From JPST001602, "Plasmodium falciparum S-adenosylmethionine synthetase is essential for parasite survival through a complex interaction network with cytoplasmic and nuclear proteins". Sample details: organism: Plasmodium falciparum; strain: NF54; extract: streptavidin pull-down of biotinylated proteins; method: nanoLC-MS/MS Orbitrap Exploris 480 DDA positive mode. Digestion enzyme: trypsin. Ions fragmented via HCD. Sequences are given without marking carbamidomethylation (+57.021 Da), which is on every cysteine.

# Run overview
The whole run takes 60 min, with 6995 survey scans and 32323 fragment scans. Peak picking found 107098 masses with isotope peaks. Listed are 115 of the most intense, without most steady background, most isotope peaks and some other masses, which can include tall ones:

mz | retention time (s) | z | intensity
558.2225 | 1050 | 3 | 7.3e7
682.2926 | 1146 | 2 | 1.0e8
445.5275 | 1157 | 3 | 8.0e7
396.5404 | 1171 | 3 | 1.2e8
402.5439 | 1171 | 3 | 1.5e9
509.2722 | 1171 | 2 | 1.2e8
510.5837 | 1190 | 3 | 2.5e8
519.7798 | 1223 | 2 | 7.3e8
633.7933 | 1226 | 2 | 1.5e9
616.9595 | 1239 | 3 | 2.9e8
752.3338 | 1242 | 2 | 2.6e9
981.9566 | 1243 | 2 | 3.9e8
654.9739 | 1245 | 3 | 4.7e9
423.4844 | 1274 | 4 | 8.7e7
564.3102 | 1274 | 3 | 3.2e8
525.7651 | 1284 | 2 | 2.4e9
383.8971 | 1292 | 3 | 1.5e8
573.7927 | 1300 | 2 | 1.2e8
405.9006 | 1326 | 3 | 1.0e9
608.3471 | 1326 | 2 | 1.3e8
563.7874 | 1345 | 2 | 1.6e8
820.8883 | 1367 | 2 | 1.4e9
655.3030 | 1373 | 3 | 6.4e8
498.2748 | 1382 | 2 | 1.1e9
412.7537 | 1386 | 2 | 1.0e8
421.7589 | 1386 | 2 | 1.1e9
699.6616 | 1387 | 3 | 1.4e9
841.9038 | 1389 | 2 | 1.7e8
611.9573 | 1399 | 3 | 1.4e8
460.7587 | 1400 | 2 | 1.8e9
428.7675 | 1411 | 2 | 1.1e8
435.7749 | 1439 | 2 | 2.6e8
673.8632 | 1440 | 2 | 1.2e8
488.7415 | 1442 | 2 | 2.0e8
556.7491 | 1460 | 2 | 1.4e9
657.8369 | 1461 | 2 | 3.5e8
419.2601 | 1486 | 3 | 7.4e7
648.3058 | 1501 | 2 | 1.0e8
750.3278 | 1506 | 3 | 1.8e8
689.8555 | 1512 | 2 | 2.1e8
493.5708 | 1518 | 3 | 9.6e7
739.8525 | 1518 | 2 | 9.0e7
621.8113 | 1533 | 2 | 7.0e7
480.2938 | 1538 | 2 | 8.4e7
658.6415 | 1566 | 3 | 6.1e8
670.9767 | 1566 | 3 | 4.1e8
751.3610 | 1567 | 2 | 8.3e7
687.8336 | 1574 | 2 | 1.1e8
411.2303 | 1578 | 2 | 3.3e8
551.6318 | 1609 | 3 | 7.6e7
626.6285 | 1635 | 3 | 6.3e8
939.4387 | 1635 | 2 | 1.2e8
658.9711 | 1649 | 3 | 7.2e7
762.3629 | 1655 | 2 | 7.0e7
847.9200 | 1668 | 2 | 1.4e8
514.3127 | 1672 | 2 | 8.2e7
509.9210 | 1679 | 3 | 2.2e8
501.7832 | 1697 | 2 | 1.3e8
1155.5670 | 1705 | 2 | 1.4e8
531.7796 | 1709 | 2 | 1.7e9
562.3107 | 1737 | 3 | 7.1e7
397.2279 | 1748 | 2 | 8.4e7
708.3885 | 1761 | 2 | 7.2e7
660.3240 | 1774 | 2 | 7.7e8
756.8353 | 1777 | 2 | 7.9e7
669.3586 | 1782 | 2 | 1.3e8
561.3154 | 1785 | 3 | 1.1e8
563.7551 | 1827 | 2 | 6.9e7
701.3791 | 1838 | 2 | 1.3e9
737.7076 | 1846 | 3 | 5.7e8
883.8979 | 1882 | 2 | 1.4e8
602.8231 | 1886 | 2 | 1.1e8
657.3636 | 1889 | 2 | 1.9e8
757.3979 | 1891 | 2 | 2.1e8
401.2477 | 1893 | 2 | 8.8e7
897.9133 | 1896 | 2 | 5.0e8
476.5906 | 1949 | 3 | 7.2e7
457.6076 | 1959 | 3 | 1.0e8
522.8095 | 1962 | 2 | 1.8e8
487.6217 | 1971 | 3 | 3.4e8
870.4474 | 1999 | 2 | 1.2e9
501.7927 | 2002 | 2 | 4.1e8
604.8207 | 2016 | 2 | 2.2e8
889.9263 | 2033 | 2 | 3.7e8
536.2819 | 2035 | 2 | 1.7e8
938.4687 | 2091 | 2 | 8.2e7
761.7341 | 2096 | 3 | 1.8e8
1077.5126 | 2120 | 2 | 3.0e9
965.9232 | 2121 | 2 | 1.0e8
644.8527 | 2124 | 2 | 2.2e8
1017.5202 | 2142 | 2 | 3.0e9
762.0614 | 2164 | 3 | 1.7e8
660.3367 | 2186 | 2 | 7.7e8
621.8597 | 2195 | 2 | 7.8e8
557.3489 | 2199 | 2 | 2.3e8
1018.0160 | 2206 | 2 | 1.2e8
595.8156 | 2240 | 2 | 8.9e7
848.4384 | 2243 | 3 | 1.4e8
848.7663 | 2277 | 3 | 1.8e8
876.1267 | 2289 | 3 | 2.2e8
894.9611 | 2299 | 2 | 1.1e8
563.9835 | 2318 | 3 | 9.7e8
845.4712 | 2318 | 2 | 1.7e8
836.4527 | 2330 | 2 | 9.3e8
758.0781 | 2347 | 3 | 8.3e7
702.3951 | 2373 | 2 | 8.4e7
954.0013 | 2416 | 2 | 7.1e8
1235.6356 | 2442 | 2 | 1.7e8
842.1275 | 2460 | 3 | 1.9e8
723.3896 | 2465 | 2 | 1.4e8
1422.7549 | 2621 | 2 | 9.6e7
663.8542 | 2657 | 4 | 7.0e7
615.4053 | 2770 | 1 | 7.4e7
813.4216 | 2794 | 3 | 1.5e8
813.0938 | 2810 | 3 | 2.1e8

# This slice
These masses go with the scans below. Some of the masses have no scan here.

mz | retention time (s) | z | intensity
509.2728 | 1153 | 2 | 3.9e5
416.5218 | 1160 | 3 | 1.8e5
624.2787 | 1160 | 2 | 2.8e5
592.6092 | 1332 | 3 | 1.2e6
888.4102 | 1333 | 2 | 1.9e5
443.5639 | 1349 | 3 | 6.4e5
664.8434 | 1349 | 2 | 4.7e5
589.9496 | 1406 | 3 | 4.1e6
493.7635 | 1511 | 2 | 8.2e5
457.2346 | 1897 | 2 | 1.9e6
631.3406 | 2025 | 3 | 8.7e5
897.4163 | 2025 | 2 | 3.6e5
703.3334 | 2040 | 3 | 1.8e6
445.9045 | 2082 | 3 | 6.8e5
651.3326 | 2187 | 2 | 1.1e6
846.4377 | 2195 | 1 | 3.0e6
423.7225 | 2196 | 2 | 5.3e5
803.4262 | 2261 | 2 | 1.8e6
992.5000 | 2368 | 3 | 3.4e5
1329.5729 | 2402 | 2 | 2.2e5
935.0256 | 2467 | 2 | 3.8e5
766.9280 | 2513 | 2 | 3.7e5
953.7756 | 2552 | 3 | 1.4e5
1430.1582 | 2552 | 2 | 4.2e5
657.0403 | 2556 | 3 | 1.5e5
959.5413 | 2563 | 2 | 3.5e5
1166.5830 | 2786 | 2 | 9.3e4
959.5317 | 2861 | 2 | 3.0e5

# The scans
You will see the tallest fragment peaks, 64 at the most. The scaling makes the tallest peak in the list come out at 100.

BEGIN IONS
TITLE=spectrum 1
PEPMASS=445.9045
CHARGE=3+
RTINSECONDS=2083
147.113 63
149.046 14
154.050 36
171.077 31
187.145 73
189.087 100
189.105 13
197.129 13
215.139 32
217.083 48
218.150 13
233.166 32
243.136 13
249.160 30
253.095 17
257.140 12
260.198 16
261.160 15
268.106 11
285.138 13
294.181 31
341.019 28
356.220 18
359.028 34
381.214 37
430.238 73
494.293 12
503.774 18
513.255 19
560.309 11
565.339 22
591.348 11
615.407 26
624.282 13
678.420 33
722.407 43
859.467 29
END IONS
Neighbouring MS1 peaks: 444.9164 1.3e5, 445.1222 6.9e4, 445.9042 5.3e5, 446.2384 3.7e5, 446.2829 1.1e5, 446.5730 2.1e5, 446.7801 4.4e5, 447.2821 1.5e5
Explained peaks:
- a2, 189.087
- y7(2+), 430.238
- y1, 147.113
- b2, 217.083
- y6, 722.407
- y3, 381.214
- internal LF-28, 233.166
- internal EL-28, 215.139
- y2, 294.181
- y7, 859.467
- y8(2+), 503.774
- internal HD, 253.095
- internal LF, 261.160
- internal EL, 243.136
- y4, 494.293
- y9(2+), 560.309
Peptide call: SELFHDIISFK
Probability: 0.99

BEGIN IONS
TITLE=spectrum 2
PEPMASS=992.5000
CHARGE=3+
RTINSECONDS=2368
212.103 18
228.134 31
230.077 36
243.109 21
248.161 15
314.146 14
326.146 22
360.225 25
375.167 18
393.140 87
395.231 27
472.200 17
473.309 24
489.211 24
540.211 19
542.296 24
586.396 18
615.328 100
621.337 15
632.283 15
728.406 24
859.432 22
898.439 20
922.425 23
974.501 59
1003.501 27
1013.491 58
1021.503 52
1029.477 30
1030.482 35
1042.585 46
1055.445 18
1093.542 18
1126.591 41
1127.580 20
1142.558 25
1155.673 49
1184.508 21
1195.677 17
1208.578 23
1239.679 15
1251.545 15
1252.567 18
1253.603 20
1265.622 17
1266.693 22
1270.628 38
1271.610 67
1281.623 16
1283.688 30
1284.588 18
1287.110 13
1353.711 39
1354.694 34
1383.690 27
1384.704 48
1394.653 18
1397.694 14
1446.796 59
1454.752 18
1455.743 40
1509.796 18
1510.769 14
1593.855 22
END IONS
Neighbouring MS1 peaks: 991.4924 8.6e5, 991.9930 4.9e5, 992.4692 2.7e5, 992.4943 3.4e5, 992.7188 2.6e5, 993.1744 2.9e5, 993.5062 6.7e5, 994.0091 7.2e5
Explained peaks:
- y8, 1013.491
- b9, 1021.503
- y9, 1126.591
- y11, 1353.711
- b2, 228.134
- y3, 395.231
- b9-18, 1003.501
- internal PYNN, 489.211
- y4, 542.296
- b21-18(2+), 1208.578
- b8, 922.425
- internal PYN, 375.167
- b11, 1281.623
- y2, 248.161
- y10, 1239.679
Peptide call: INDNNIHTVPYNNINLINEDIFFTK
Probability: 0.90

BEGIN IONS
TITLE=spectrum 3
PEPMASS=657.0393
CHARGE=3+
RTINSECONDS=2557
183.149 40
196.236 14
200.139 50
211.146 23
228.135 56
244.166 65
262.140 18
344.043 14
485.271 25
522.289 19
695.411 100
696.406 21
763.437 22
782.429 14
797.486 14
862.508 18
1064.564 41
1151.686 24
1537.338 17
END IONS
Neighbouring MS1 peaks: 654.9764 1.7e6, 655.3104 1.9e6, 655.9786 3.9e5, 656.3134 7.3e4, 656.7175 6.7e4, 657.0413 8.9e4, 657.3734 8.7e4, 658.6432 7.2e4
Explained peaks:
- b6, 695.411
- internal NL, 228.135
- internal NL-28, 200.139
- y9, 1064.564
- internal LP-28, 183.149
- b4, 485.271
- internal LP, 211.146
- y6, 763.437
- y4, 522.289
- y2, 262.140
- y7, 862.508
Peptide call: KENLPIPLSDVQIFLDK
Probability: 0.90

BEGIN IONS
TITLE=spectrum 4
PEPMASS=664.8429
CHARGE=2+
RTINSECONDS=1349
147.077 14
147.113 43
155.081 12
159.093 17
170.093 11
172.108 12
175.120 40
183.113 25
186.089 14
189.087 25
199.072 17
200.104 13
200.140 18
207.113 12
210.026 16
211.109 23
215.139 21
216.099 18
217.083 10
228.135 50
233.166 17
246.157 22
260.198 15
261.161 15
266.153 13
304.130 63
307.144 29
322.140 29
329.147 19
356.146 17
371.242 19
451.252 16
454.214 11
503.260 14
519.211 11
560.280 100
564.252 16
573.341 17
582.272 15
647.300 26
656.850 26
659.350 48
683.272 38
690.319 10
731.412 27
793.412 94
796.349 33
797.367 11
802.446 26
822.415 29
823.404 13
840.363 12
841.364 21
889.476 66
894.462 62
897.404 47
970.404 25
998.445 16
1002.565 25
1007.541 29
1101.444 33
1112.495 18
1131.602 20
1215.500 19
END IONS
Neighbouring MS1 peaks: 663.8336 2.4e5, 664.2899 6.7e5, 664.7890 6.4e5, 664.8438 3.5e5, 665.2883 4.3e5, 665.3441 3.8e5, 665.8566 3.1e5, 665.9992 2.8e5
Explained peaks:
- y6, 793.412
- b3-18, 304.130
- y7, 894.462
- y1, 147.113
- b3, 322.140
- y8, 1007.541
- internal PEE, 356.146
- a2, 147.077
- internal PEEY, 519.211
Peptide call: SSFLTPEEYKK
Probability: 0.90

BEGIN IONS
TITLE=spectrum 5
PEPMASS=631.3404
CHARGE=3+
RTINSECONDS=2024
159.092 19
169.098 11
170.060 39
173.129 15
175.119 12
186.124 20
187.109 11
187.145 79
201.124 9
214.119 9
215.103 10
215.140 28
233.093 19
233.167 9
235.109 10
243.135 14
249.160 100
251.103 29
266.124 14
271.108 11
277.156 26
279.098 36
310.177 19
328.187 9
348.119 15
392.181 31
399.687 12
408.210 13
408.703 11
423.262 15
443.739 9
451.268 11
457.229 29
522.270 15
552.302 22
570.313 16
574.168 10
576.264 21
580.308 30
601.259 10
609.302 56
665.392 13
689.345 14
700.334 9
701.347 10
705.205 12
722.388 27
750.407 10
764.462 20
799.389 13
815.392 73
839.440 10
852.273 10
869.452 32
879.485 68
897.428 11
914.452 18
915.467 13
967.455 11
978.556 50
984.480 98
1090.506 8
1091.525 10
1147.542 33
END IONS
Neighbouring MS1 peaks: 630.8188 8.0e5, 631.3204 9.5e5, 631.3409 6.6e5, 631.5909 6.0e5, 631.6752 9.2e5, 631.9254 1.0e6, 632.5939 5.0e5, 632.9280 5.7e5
Explained peaks:
- a2, 187.145
- b7, 815.392
- y7, 879.485
- y8, 978.556
- internal DVIE, 457.229
- b2, 215.140
- y4, 552.302
- y6, 764.462
- y2, 310.177
- b8, 914.452
- y3, 423.262
- y5, 665.392
- b7-17(2+), 399.687
- b8-17, 897.428
- y14(2+), 839.440
- b6, 701.347
- internal DVI, 328.187
Peptide call: TLDKENNVVDVIELYK
Probability: 0.99
Probable second peptide in the scan: IYDFLSNNFK, 2+, precursor 630.82. Ions: b2 277.156, b3 392.181, y4 522.270, y5 609.302, y6 722.388, y7 869.452, b8 967.455, y8 984.480, y9 1147.542

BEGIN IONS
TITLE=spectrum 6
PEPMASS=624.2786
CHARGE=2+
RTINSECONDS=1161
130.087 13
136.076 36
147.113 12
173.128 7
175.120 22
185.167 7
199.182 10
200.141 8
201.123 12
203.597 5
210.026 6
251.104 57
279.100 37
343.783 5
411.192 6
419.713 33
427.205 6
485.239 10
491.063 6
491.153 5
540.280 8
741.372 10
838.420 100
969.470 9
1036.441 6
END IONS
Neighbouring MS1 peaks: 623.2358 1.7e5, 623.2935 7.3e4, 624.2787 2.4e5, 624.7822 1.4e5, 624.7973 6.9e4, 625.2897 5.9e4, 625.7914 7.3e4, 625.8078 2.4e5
Explained peaks:
- y7, 838.420
- a2, 251.104
- b2, 279.100
- Imm-Y, 136.076
- y7(2+), 419.713
- y1, 175.120
- y8(2+), 485.239
- y6, 741.372
- y8, 969.470
- y4, 540.280
- y3, 427.205
- y7-17(2+), 411.192
Peptide call: DYMPSNLHDR
Probability: 0.99

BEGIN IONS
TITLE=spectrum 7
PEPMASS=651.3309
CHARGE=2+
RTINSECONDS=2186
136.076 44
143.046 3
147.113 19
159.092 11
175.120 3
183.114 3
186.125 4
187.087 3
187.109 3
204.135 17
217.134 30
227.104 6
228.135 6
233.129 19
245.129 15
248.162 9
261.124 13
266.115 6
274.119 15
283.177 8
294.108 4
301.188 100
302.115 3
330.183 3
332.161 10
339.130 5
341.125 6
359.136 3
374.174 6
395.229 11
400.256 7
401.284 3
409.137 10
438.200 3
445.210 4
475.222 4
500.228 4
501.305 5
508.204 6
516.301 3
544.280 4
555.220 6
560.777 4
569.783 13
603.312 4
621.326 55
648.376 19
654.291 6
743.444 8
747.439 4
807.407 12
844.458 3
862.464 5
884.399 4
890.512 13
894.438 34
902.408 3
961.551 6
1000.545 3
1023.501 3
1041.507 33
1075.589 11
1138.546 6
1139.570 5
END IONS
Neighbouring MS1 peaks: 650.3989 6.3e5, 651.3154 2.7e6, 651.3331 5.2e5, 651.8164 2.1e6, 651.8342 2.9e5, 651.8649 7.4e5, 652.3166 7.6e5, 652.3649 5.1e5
Explained peaks: no ion series assigned
Peptide call: unassigned

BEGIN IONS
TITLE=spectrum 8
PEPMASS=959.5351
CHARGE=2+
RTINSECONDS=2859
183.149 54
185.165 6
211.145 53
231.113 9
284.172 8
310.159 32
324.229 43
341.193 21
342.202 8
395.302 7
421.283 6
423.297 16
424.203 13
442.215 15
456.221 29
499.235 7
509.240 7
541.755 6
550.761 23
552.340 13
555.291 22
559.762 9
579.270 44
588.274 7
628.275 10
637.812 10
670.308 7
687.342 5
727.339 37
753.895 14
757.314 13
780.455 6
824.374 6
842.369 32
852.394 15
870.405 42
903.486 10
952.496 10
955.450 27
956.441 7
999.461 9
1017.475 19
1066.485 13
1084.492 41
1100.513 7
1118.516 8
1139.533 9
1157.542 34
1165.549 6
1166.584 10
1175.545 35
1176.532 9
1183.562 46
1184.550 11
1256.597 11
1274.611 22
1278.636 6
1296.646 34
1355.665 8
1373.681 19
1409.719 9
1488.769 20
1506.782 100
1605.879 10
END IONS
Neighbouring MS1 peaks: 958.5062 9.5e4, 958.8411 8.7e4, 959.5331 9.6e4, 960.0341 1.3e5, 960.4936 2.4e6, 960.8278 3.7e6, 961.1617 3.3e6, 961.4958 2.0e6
Explained peaks:
- a2, 183.149
- b2, 211.145
- y9, 1157.542
- y9-18, 1139.533
- y5, 670.308
- b4, 421.283
Peptide call: LPPLLNIPYINFDFNK
Probability: 0.85

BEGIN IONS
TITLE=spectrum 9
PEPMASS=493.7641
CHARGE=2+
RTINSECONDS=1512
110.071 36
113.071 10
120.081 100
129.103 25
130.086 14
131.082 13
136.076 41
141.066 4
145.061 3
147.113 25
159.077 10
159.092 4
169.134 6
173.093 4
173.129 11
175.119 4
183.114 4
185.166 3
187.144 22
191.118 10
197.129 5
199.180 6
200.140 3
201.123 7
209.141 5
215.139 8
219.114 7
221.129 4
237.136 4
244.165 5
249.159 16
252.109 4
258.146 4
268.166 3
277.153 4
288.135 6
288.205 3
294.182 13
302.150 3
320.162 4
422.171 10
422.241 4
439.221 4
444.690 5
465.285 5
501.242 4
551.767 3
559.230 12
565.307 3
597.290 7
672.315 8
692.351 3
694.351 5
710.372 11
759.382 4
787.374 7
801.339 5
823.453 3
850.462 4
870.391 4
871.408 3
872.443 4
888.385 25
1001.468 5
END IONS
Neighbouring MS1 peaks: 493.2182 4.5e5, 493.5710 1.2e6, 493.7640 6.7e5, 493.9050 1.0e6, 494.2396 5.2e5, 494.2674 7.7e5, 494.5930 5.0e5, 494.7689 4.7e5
Explained peaks:
- Imm-Y, 136.076
- y1-18, 129.103
- y1, 147.113
- a2, 249.159
- y1-17, 130.086
- y6, 710.372
- y5, 597.290
- b2, 277.153
- y2-18, 258.146
- y3, 439.221
- y7, 823.453
- y6-18, 692.351
Peptide call: YLLSAYEK
Probability: 0.99
Probable second peptide in the scan: GTFATLSELHCDK, 3+, precursor 493.57. Ions: b2 159.077, y3 422.171, y4 559.230, y5 672.315, y7 888.385, y8 1001.468

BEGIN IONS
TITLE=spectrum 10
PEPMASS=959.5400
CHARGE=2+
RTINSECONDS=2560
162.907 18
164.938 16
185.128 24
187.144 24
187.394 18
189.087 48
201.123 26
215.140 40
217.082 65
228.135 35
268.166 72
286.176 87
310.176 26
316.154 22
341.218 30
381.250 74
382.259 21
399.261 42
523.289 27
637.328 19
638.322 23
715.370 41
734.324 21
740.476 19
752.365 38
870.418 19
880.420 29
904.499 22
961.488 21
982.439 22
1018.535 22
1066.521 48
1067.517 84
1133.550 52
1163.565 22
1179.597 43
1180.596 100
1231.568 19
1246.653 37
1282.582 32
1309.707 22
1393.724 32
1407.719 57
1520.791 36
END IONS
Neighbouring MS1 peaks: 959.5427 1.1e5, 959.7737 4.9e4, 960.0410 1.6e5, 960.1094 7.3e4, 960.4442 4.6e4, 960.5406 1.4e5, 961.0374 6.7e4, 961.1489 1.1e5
Explained peaks:
- b3, 286.176
- b4-18, 381.250
- b3-18, 268.166
- y9, 1066.521
- y10, 1179.597
- b4, 399.261
- internal LIN, 341.218
- y7, 880.420
- y4, 523.289
- y2, 310.176
- b2, 185.128
- y8-18, 961.488
- y5, 637.328
Peptide call: ALTLINILSVENNNVYK
Probability: 0.99

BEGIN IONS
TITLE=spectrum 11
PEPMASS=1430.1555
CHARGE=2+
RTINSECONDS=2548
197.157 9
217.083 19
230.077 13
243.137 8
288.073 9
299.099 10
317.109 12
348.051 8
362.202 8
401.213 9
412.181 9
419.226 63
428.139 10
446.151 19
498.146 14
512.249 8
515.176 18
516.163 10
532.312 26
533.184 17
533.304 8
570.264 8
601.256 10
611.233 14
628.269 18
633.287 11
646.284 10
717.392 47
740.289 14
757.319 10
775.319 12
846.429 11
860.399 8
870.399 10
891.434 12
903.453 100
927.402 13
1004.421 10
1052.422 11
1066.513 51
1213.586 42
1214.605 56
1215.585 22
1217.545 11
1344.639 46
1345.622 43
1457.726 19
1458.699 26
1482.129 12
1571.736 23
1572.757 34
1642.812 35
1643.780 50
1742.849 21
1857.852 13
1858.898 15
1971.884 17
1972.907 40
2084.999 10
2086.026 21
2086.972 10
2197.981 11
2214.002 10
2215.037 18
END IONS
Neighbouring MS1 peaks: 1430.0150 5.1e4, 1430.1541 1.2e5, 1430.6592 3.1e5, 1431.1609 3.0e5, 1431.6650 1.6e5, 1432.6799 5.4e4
Explained peaks:
- y9, 903.453
- y4, 419.226
- y10, 1066.513
- y7, 717.392
- y12, 1344.639
- y11, 1213.586
- y15, 1642.812
- y5, 532.312
- y14, 1571.736
- b2, 217.083
- b4, 446.151
- y13, 1457.726
- b5-18, 515.176
- b6-18, 628.269
- y18, 1971.884
- b5, 533.184
- internal ND, 230.077
- b7, 775.319
- internal NDS, 317.109
- y8, 846.429
- internal NDS-18, 299.099
- y20, 2214.002
- b8-18, 870.399
- y19, 2084.999
- b4-18, 428.139
- b5-17, 516.163
- y4-18, 401.213
- y3, 362.202
Peptide call: SENDSIELDDVANLMFYGEGQIGTNK
Probability: 0.99

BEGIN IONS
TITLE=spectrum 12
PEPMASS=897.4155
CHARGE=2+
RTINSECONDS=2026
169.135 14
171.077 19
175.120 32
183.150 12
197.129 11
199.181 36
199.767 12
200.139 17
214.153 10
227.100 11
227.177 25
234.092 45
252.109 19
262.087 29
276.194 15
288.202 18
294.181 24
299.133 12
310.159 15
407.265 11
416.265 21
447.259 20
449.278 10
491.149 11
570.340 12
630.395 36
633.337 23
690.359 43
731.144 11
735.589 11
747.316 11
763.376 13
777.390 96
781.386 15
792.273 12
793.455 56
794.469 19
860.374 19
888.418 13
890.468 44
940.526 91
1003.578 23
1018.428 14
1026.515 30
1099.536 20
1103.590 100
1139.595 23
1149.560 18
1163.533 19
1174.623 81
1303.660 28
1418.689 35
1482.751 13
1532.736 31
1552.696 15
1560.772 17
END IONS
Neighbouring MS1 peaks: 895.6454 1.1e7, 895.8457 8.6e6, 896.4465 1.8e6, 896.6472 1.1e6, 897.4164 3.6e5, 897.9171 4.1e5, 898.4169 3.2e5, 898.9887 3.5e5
Explained peaks:
- y8, 1103.590
- y7, 940.526
- y9, 1174.623
- y6, 793.455
- a2, 234.092
- y5, 630.395
- y11, 1418.689
- y1, 175.120
- y12, 1532.736
- b2, 262.087
- y10, 1303.660
- y3, 416.265
- y2, 288.202
- precursor-18(2+), 888.418
- b4, 491.149
Peptide call: CTNDEAYFYTLQIR
Probability: 0.99

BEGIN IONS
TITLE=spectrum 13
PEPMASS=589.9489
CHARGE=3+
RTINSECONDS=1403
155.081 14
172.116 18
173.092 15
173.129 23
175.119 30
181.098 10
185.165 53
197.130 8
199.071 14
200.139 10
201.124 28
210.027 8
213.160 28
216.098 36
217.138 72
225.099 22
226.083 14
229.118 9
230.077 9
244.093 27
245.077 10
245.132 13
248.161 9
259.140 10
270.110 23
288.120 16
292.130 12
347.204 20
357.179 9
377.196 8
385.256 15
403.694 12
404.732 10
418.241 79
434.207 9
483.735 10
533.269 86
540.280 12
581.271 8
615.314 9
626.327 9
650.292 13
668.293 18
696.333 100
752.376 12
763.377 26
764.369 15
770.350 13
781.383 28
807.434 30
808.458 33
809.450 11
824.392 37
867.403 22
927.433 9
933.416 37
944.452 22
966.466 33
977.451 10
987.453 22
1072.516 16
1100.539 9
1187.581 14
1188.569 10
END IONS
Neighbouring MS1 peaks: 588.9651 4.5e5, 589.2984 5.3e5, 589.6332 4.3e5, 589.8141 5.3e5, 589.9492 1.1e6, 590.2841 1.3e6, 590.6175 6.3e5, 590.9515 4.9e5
Explained peaks:
- y6, 696.333
- y5, 533.269
- y4, 418.241
- y7, 824.392
- a2, 216.098
- y1, 175.119
- internal LS, 201.124
- b7, 781.383
- b2, 244.093
- b7-18, 763.377
- internal LS-28, 173.129
- b8, 944.452
- internal SH, 225.099
- y8, 987.453
- y3, 347.204
- b6, 668.293
- b9, 1072.516
- b7-17, 764.369
- internal AT, 173.092
- y10, 1187.581
- internal AT-18, 155.081
- b2-18, 226.083
- b6-18, 650.292
- y7-18(2+), 403.694
- internal YQ, 292.130
- y2-17, 259.140
- b8-17, 927.433
- y9, 1100.539
- b3, 357.179
- b5, 581.271
Peptide call: NELSHSLYQYDAATR
Probability: 0.99

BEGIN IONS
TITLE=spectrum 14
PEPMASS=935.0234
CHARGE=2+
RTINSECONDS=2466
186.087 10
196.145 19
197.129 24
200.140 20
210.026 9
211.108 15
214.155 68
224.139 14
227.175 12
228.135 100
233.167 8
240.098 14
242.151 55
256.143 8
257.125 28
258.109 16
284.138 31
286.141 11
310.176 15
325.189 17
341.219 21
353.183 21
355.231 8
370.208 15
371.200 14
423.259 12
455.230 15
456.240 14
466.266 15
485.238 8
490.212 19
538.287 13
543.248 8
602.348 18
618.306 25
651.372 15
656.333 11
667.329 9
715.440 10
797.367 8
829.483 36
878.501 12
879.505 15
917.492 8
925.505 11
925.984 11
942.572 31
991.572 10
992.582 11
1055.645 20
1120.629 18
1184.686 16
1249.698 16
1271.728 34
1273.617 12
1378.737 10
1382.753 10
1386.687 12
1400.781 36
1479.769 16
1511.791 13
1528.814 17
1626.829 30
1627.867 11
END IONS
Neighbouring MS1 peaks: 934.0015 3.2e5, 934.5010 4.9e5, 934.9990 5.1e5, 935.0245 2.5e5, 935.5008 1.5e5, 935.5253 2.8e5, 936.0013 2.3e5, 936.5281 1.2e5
Explained peaks:
- b2, 228.135
- y7, 829.483
- y12, 1400.781
- y11, 1271.728
- y8, 942.572
- b3, 341.219
- y9, 1055.645
- a2, 200.140
- y5, 602.348
- y13, 1528.814
- b11-18, 1249.698
- y10, 1184.686
- b2-17, 211.108
- y13-17, 1511.791
- y6, 715.440
- y12-18, 1382.753
- b6-18, 667.329
- internal NIQE, 485.238
- b7-17, 797.367
Peptide call: INIQESELLNINDIIK
Probability: 0.99

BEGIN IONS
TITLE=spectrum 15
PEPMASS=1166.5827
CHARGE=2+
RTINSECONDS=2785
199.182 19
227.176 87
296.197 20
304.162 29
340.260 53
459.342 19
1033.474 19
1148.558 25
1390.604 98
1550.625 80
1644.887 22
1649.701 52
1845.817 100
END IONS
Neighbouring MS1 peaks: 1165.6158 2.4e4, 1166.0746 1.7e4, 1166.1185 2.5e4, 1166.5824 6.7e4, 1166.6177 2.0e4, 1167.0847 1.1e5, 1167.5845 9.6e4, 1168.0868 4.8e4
Explained peaks:
- y15, 1845.817
- y11, 1390.604
- b2, 227.176
- y12, 1550.625
- b3, 340.260
- y13, 1649.701
- y2, 304.162
- internal PVV, 296.197
- a2, 199.182
- y8, 1033.474
Peptide call: ILLFPVVCPEMWTNNVDER
Probability: 0.90

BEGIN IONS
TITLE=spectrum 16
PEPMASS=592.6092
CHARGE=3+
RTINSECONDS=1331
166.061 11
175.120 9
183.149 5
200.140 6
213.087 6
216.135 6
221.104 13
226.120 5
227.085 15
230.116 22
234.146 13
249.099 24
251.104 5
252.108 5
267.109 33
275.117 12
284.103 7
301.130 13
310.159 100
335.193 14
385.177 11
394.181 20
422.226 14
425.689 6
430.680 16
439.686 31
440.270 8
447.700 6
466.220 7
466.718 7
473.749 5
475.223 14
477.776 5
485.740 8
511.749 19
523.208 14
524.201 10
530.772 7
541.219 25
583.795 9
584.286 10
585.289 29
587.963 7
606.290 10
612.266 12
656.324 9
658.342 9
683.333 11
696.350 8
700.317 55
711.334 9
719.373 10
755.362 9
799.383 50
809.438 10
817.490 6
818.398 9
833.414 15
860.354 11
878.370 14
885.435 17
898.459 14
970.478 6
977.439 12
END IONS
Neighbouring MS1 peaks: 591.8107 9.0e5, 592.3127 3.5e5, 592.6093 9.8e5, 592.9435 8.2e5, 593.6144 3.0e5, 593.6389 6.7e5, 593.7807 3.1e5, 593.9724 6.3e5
Explained peaks:
- y6, 700.317
- y7, 799.383
- b2, 267.109
- b5(2+), 439.686
- y5, 585.289
- b2-18, 249.099
- b5-18(2+), 430.680
- y8, 898.459
- b5, 878.370
- y3, 335.193
- y4, 422.226
- y2, 234.146
- b6, 977.439
- internal PCK(bio), 612.266
- b5-18, 860.354
- b4, 524.201
- y11(2+), 755.362
- internal PCK(bio)V, 711.334
- y2-18, 216.135
Peptide call: EHPCK(bio)VVDYSTSK
Probability: 0.90

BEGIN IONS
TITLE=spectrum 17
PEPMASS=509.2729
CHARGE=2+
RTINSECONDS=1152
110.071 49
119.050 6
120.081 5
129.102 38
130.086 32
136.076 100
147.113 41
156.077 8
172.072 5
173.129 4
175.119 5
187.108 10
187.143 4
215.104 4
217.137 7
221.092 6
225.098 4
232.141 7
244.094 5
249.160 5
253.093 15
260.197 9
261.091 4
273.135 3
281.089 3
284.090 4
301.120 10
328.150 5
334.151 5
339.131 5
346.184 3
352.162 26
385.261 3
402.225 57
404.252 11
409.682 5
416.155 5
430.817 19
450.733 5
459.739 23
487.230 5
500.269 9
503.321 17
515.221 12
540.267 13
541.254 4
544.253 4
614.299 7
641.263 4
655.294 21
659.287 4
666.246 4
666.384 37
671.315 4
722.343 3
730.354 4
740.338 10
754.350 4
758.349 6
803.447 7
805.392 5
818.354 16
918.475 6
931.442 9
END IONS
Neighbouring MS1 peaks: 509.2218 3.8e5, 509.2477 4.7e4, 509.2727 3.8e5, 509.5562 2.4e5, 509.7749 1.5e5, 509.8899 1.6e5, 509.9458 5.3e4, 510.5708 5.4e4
Explained peaks:
- Imm-Y, 136.076
- y7(2+), 402.225
- Imm-H, 110.071
- y1, 147.113
- y1-18, 129.102
- y6, 666.384
- y1-17, 130.086
- b3, 352.162
- y8(2+), 459.739
- y5, 503.321
- internal DH, 253.093
- b4, 515.221
- y4, 404.252
- a2, 187.108
- b7-18, 740.338
- precursor-18(2+), 500.269
- y2, 260.197
- b5, 614.299
- y7, 803.447
- y8, 918.475
- b7, 758.349
- b3-18, 334.151
- a4, 487.230
- internal DHY, 416.155
- y8-18(2+), 450.733
- b2, 215.104
- internal DH-28, 225.098
- b6, 671.315
- a7, 730.354
Peptide call: VDHYVGSLK
Probability: 0.99

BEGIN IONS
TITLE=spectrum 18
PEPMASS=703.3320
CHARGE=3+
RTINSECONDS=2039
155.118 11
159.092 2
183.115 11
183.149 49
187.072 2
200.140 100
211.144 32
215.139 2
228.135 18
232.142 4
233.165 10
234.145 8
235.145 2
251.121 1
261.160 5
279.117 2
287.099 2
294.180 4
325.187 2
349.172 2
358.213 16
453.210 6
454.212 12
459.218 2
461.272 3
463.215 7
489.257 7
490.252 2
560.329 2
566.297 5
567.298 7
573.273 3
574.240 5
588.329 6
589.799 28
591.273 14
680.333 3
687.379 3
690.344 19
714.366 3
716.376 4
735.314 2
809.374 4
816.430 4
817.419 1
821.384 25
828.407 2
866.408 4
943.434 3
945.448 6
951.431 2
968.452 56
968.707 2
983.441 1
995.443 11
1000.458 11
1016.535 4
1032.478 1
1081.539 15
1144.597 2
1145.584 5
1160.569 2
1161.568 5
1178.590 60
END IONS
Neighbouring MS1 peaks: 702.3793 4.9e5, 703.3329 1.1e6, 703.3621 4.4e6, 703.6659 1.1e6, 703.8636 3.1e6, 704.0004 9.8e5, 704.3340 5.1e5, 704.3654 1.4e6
Explained peaks:
- y3, 454.212
- b9, 995.443
- y8, 1000.458
- y4, 567.298
- y7-18(2+), 463.215
- b4, 453.210
- b5, 566.297
- b8, 866.408
- b7, 809.374
- y2, 294.180
- b6, 680.333
- y5, 714.366
- y7, 943.434
- y6, 828.407
- y5-17(2+), 349.172
Peptide call: SDIHINEGELGDNFICFK
Probability: 0.90
Probable second peptide in the scan: NIPLFMVQNDSK, 2+, precursor 703.36. Ions: b2 228.135, y2 234.145, b3 325.187, y5 591.273, y6 690.344, b6 716.376, y7 821.384, y8 968.452, y9 1081.539, y10 1178.590

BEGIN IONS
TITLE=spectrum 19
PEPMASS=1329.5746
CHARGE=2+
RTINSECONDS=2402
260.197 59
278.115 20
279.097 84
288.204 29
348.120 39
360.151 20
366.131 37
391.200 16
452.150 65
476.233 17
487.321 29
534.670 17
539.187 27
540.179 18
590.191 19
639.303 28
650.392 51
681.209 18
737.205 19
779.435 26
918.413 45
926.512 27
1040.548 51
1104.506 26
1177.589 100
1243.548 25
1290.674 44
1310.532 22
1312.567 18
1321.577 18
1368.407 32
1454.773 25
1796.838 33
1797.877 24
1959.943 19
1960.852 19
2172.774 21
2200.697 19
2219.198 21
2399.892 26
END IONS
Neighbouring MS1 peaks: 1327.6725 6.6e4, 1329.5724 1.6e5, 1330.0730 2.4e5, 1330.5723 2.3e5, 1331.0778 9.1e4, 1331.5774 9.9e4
Explained peaks:
- y9, 1177.589
- internal YD, 279.097
- b3, 452.150
- y2, 260.197
- y8, 1040.548
- y5, 650.392
- y10, 1290.674
- internal YDS-18, 348.120
- internal YDS, 366.131
- y14, 1796.838
- y4, 487.321
- b4, 539.187
- y7, 926.512
- y6, 779.435
- internal NY, 278.115
- y15, 1959.943
- b5-18, 681.209
- internal NYL, 391.200
Peptide call: (ac)-MYDSCYDNNYLHNFEYNLIK
Probability: 0.99

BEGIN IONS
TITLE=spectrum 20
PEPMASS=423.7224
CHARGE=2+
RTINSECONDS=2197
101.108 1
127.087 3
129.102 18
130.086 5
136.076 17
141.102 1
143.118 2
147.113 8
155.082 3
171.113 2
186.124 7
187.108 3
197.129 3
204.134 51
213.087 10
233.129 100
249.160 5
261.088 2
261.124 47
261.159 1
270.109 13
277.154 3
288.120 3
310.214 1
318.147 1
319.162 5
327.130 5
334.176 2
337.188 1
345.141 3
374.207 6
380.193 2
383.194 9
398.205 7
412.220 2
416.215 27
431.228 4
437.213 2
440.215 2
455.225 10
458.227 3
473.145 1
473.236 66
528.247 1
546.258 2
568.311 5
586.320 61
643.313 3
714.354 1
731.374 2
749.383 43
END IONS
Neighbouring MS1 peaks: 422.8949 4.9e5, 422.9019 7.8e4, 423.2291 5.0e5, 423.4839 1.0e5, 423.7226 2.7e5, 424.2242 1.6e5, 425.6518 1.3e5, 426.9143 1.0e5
Explained peaks:
- a2, 233.129
- y5, 473.236
- y6, 586.320
- y2, 204.134
- b2, 261.124
- y7, 749.383
- y4, 416.215
- y1-18, 129.102
- Imm-Y, 136.076
- internal GPD, 270.109
- y5-18, 455.225
- internal PD, 213.087
- internal LGPD, 383.194
- y1, 147.113
- y4-18, 398.205
- y2-18, 186.124
- b3, 374.207
- internal GPDG, 327.130
- y1-17, 130.086
- y6-18, 568.311
- internal YL-28, 249.160
- y3, 319.162
- b4, 431.228
- b6, 643.313
- internal GP, 155.082
- internal GP-28, 127.087
- internal YL, 277.154
- y2-17, 187.108
- y7-18, 731.374
- internal LG-28, 143.118
- internal YLG, 334.176
- internal LG, 171.113
- Imm-K, 101.108
Peptide call: PYLGPDGK
Probability: 0.99

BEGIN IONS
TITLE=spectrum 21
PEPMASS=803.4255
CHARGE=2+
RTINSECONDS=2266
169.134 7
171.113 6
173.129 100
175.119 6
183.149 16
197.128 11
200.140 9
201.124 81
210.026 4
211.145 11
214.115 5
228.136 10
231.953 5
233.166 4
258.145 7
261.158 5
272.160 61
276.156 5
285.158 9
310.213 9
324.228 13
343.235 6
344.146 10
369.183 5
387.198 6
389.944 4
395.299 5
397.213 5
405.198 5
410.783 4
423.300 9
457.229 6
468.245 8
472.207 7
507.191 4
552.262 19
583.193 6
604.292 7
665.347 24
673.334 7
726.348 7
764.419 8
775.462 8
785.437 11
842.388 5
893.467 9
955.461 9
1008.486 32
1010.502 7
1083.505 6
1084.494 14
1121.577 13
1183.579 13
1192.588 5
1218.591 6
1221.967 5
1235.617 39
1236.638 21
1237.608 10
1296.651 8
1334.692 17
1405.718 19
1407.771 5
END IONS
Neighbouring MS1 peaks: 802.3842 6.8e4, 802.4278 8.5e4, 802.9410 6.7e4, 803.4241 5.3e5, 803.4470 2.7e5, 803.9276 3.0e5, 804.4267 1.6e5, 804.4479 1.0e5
Explained peaks:
- a2, 173.129
- b2, 201.124
- b3, 272.160
- y10, 1235.617
- y8, 1008.486
- y5, 665.347
- y4, 552.262
- y12, 1405.718
- y11, 1334.692
- y9, 1121.577
- internal NI, 228.136
- internal DEV, 344.146
- internal AVN, 285.158
- y7, 893.467
- internal NI-28, 200.140
- b5-17, 468.245
- y6, 764.419
- internal NIDE, 472.207
- y2-18, 258.145
- internal IDEV, 457.229
- internal VA, 171.113
- y10-17, 1218.591
- y2, 276.156
- y3, 405.198
- internal LF, 261.158
- internal LF-28, 233.166
Peptide call: TVAVNIDEVLFEEK
Probability: 0.99

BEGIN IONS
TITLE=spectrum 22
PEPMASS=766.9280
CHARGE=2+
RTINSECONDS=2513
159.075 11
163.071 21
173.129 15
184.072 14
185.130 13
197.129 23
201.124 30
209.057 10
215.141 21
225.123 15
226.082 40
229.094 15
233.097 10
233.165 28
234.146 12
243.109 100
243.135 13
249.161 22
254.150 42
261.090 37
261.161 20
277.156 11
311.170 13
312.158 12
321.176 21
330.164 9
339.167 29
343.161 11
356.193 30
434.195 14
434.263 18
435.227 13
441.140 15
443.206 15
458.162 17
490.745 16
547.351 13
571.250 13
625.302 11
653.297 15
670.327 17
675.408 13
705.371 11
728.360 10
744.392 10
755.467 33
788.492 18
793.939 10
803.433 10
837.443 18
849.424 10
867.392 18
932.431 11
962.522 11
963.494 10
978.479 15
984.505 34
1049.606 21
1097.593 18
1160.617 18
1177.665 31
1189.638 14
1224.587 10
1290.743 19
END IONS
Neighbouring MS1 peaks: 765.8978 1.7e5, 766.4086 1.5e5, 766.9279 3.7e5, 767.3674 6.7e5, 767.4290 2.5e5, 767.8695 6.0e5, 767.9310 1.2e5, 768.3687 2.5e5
Explained peaks:
- b2, 243.109
- b2-17, 226.082
- y10, 1177.665
- b3, 356.193
- b3-17, 339.167
- y3, 321.176
- y9, 1049.606
- y11, 1290.743
- y4, 434.263
- y7, 788.492
- y6, 675.408
- y5, 547.351
- y2, 234.146
Peptide call: NQIQNFLQIISSK
Probability: 0.99

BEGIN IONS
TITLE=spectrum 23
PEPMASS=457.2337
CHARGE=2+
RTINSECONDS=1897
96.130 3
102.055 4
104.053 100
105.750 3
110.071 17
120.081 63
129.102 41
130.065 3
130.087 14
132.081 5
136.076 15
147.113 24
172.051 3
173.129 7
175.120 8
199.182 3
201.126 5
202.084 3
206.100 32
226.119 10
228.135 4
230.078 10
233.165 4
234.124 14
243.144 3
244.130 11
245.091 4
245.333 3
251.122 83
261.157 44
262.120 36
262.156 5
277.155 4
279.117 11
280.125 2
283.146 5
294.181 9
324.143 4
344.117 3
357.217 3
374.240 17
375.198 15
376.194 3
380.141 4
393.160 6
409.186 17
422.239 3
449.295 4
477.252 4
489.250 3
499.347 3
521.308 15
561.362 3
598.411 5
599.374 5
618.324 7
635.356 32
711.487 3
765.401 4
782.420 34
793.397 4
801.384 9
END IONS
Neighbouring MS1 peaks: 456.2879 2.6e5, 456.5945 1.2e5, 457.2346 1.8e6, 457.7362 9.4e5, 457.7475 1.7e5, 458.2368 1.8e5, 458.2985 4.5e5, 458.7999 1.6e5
Explained peaks:
- Imm-M, 104.053
- a2, 251.122
- Imm-F, 120.081
- y2, 261.157
- y1-18, 129.102
- internal FN, 262.120
- y6, 782.420
- y5, 635.356
- y1, 147.113
- y3, 374.240
- internal FNF, 409.186
- y4, 521.308
- internal FN-28, 234.124
- y1-17, 130.087
- b2, 279.117
- y2-17, 244.130
- y5-17, 618.324
- b3, 393.160
- internal LN, 228.135
- y6-17, 765.401
- y3-17, 357.217
- y2-18, 243.144
- internal NFLN, 489.250
Peptide call: MFNFLNK
Probability: 0.99

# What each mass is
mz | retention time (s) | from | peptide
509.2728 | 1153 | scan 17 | VDHYVGSLK
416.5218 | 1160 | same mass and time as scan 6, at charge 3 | DYMPSNLHDR
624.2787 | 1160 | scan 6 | DYMPSNLHDR
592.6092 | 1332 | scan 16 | EHPCK(bio)VVDYSTSK
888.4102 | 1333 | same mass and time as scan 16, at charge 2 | EHPCK(bio)VVDYSTSK
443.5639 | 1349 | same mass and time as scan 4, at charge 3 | SSFLTPEEYKK
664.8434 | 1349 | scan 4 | SSFLTPEEYKK
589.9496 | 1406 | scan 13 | NELSHSLYQYDAATR
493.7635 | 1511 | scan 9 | YLLSAYEK
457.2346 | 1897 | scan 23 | MFNFLNK
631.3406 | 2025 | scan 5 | TLDKENNVVDVIELYK
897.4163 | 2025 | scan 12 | CTNDEAYFYTLQIR
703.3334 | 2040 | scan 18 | SDIHINEGELGDNFICFK
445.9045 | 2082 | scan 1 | SELFHDIISFK
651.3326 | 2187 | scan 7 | unlabelled
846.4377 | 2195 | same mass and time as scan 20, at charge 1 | PYLGPDGK
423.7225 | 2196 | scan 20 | PYLGPDGK
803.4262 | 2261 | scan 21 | TVAVNIDEVLFEEK
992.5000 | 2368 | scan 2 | INDNNIHTVPYNNINLINEDIFFTK
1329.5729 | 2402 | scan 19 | (ac)-MYDSCYDNNYLHNFEYNLIK
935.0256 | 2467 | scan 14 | INIQESELLNINDIIK
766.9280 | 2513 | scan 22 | NQIQNFLQIISSK
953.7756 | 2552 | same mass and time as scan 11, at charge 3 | SENDSIELDDVANLMFYGEGQIGTNK
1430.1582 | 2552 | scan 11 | SENDSIELDDVANLMFYGEGQIGTNK
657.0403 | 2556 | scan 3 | KENLPIPLSDVQIFLDK
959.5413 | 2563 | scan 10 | ALTLINILSVENNNVYK
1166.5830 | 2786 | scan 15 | ILLFPVVCPEMWTNNVDER
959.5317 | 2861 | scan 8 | LPPLLNIPYINFDFNK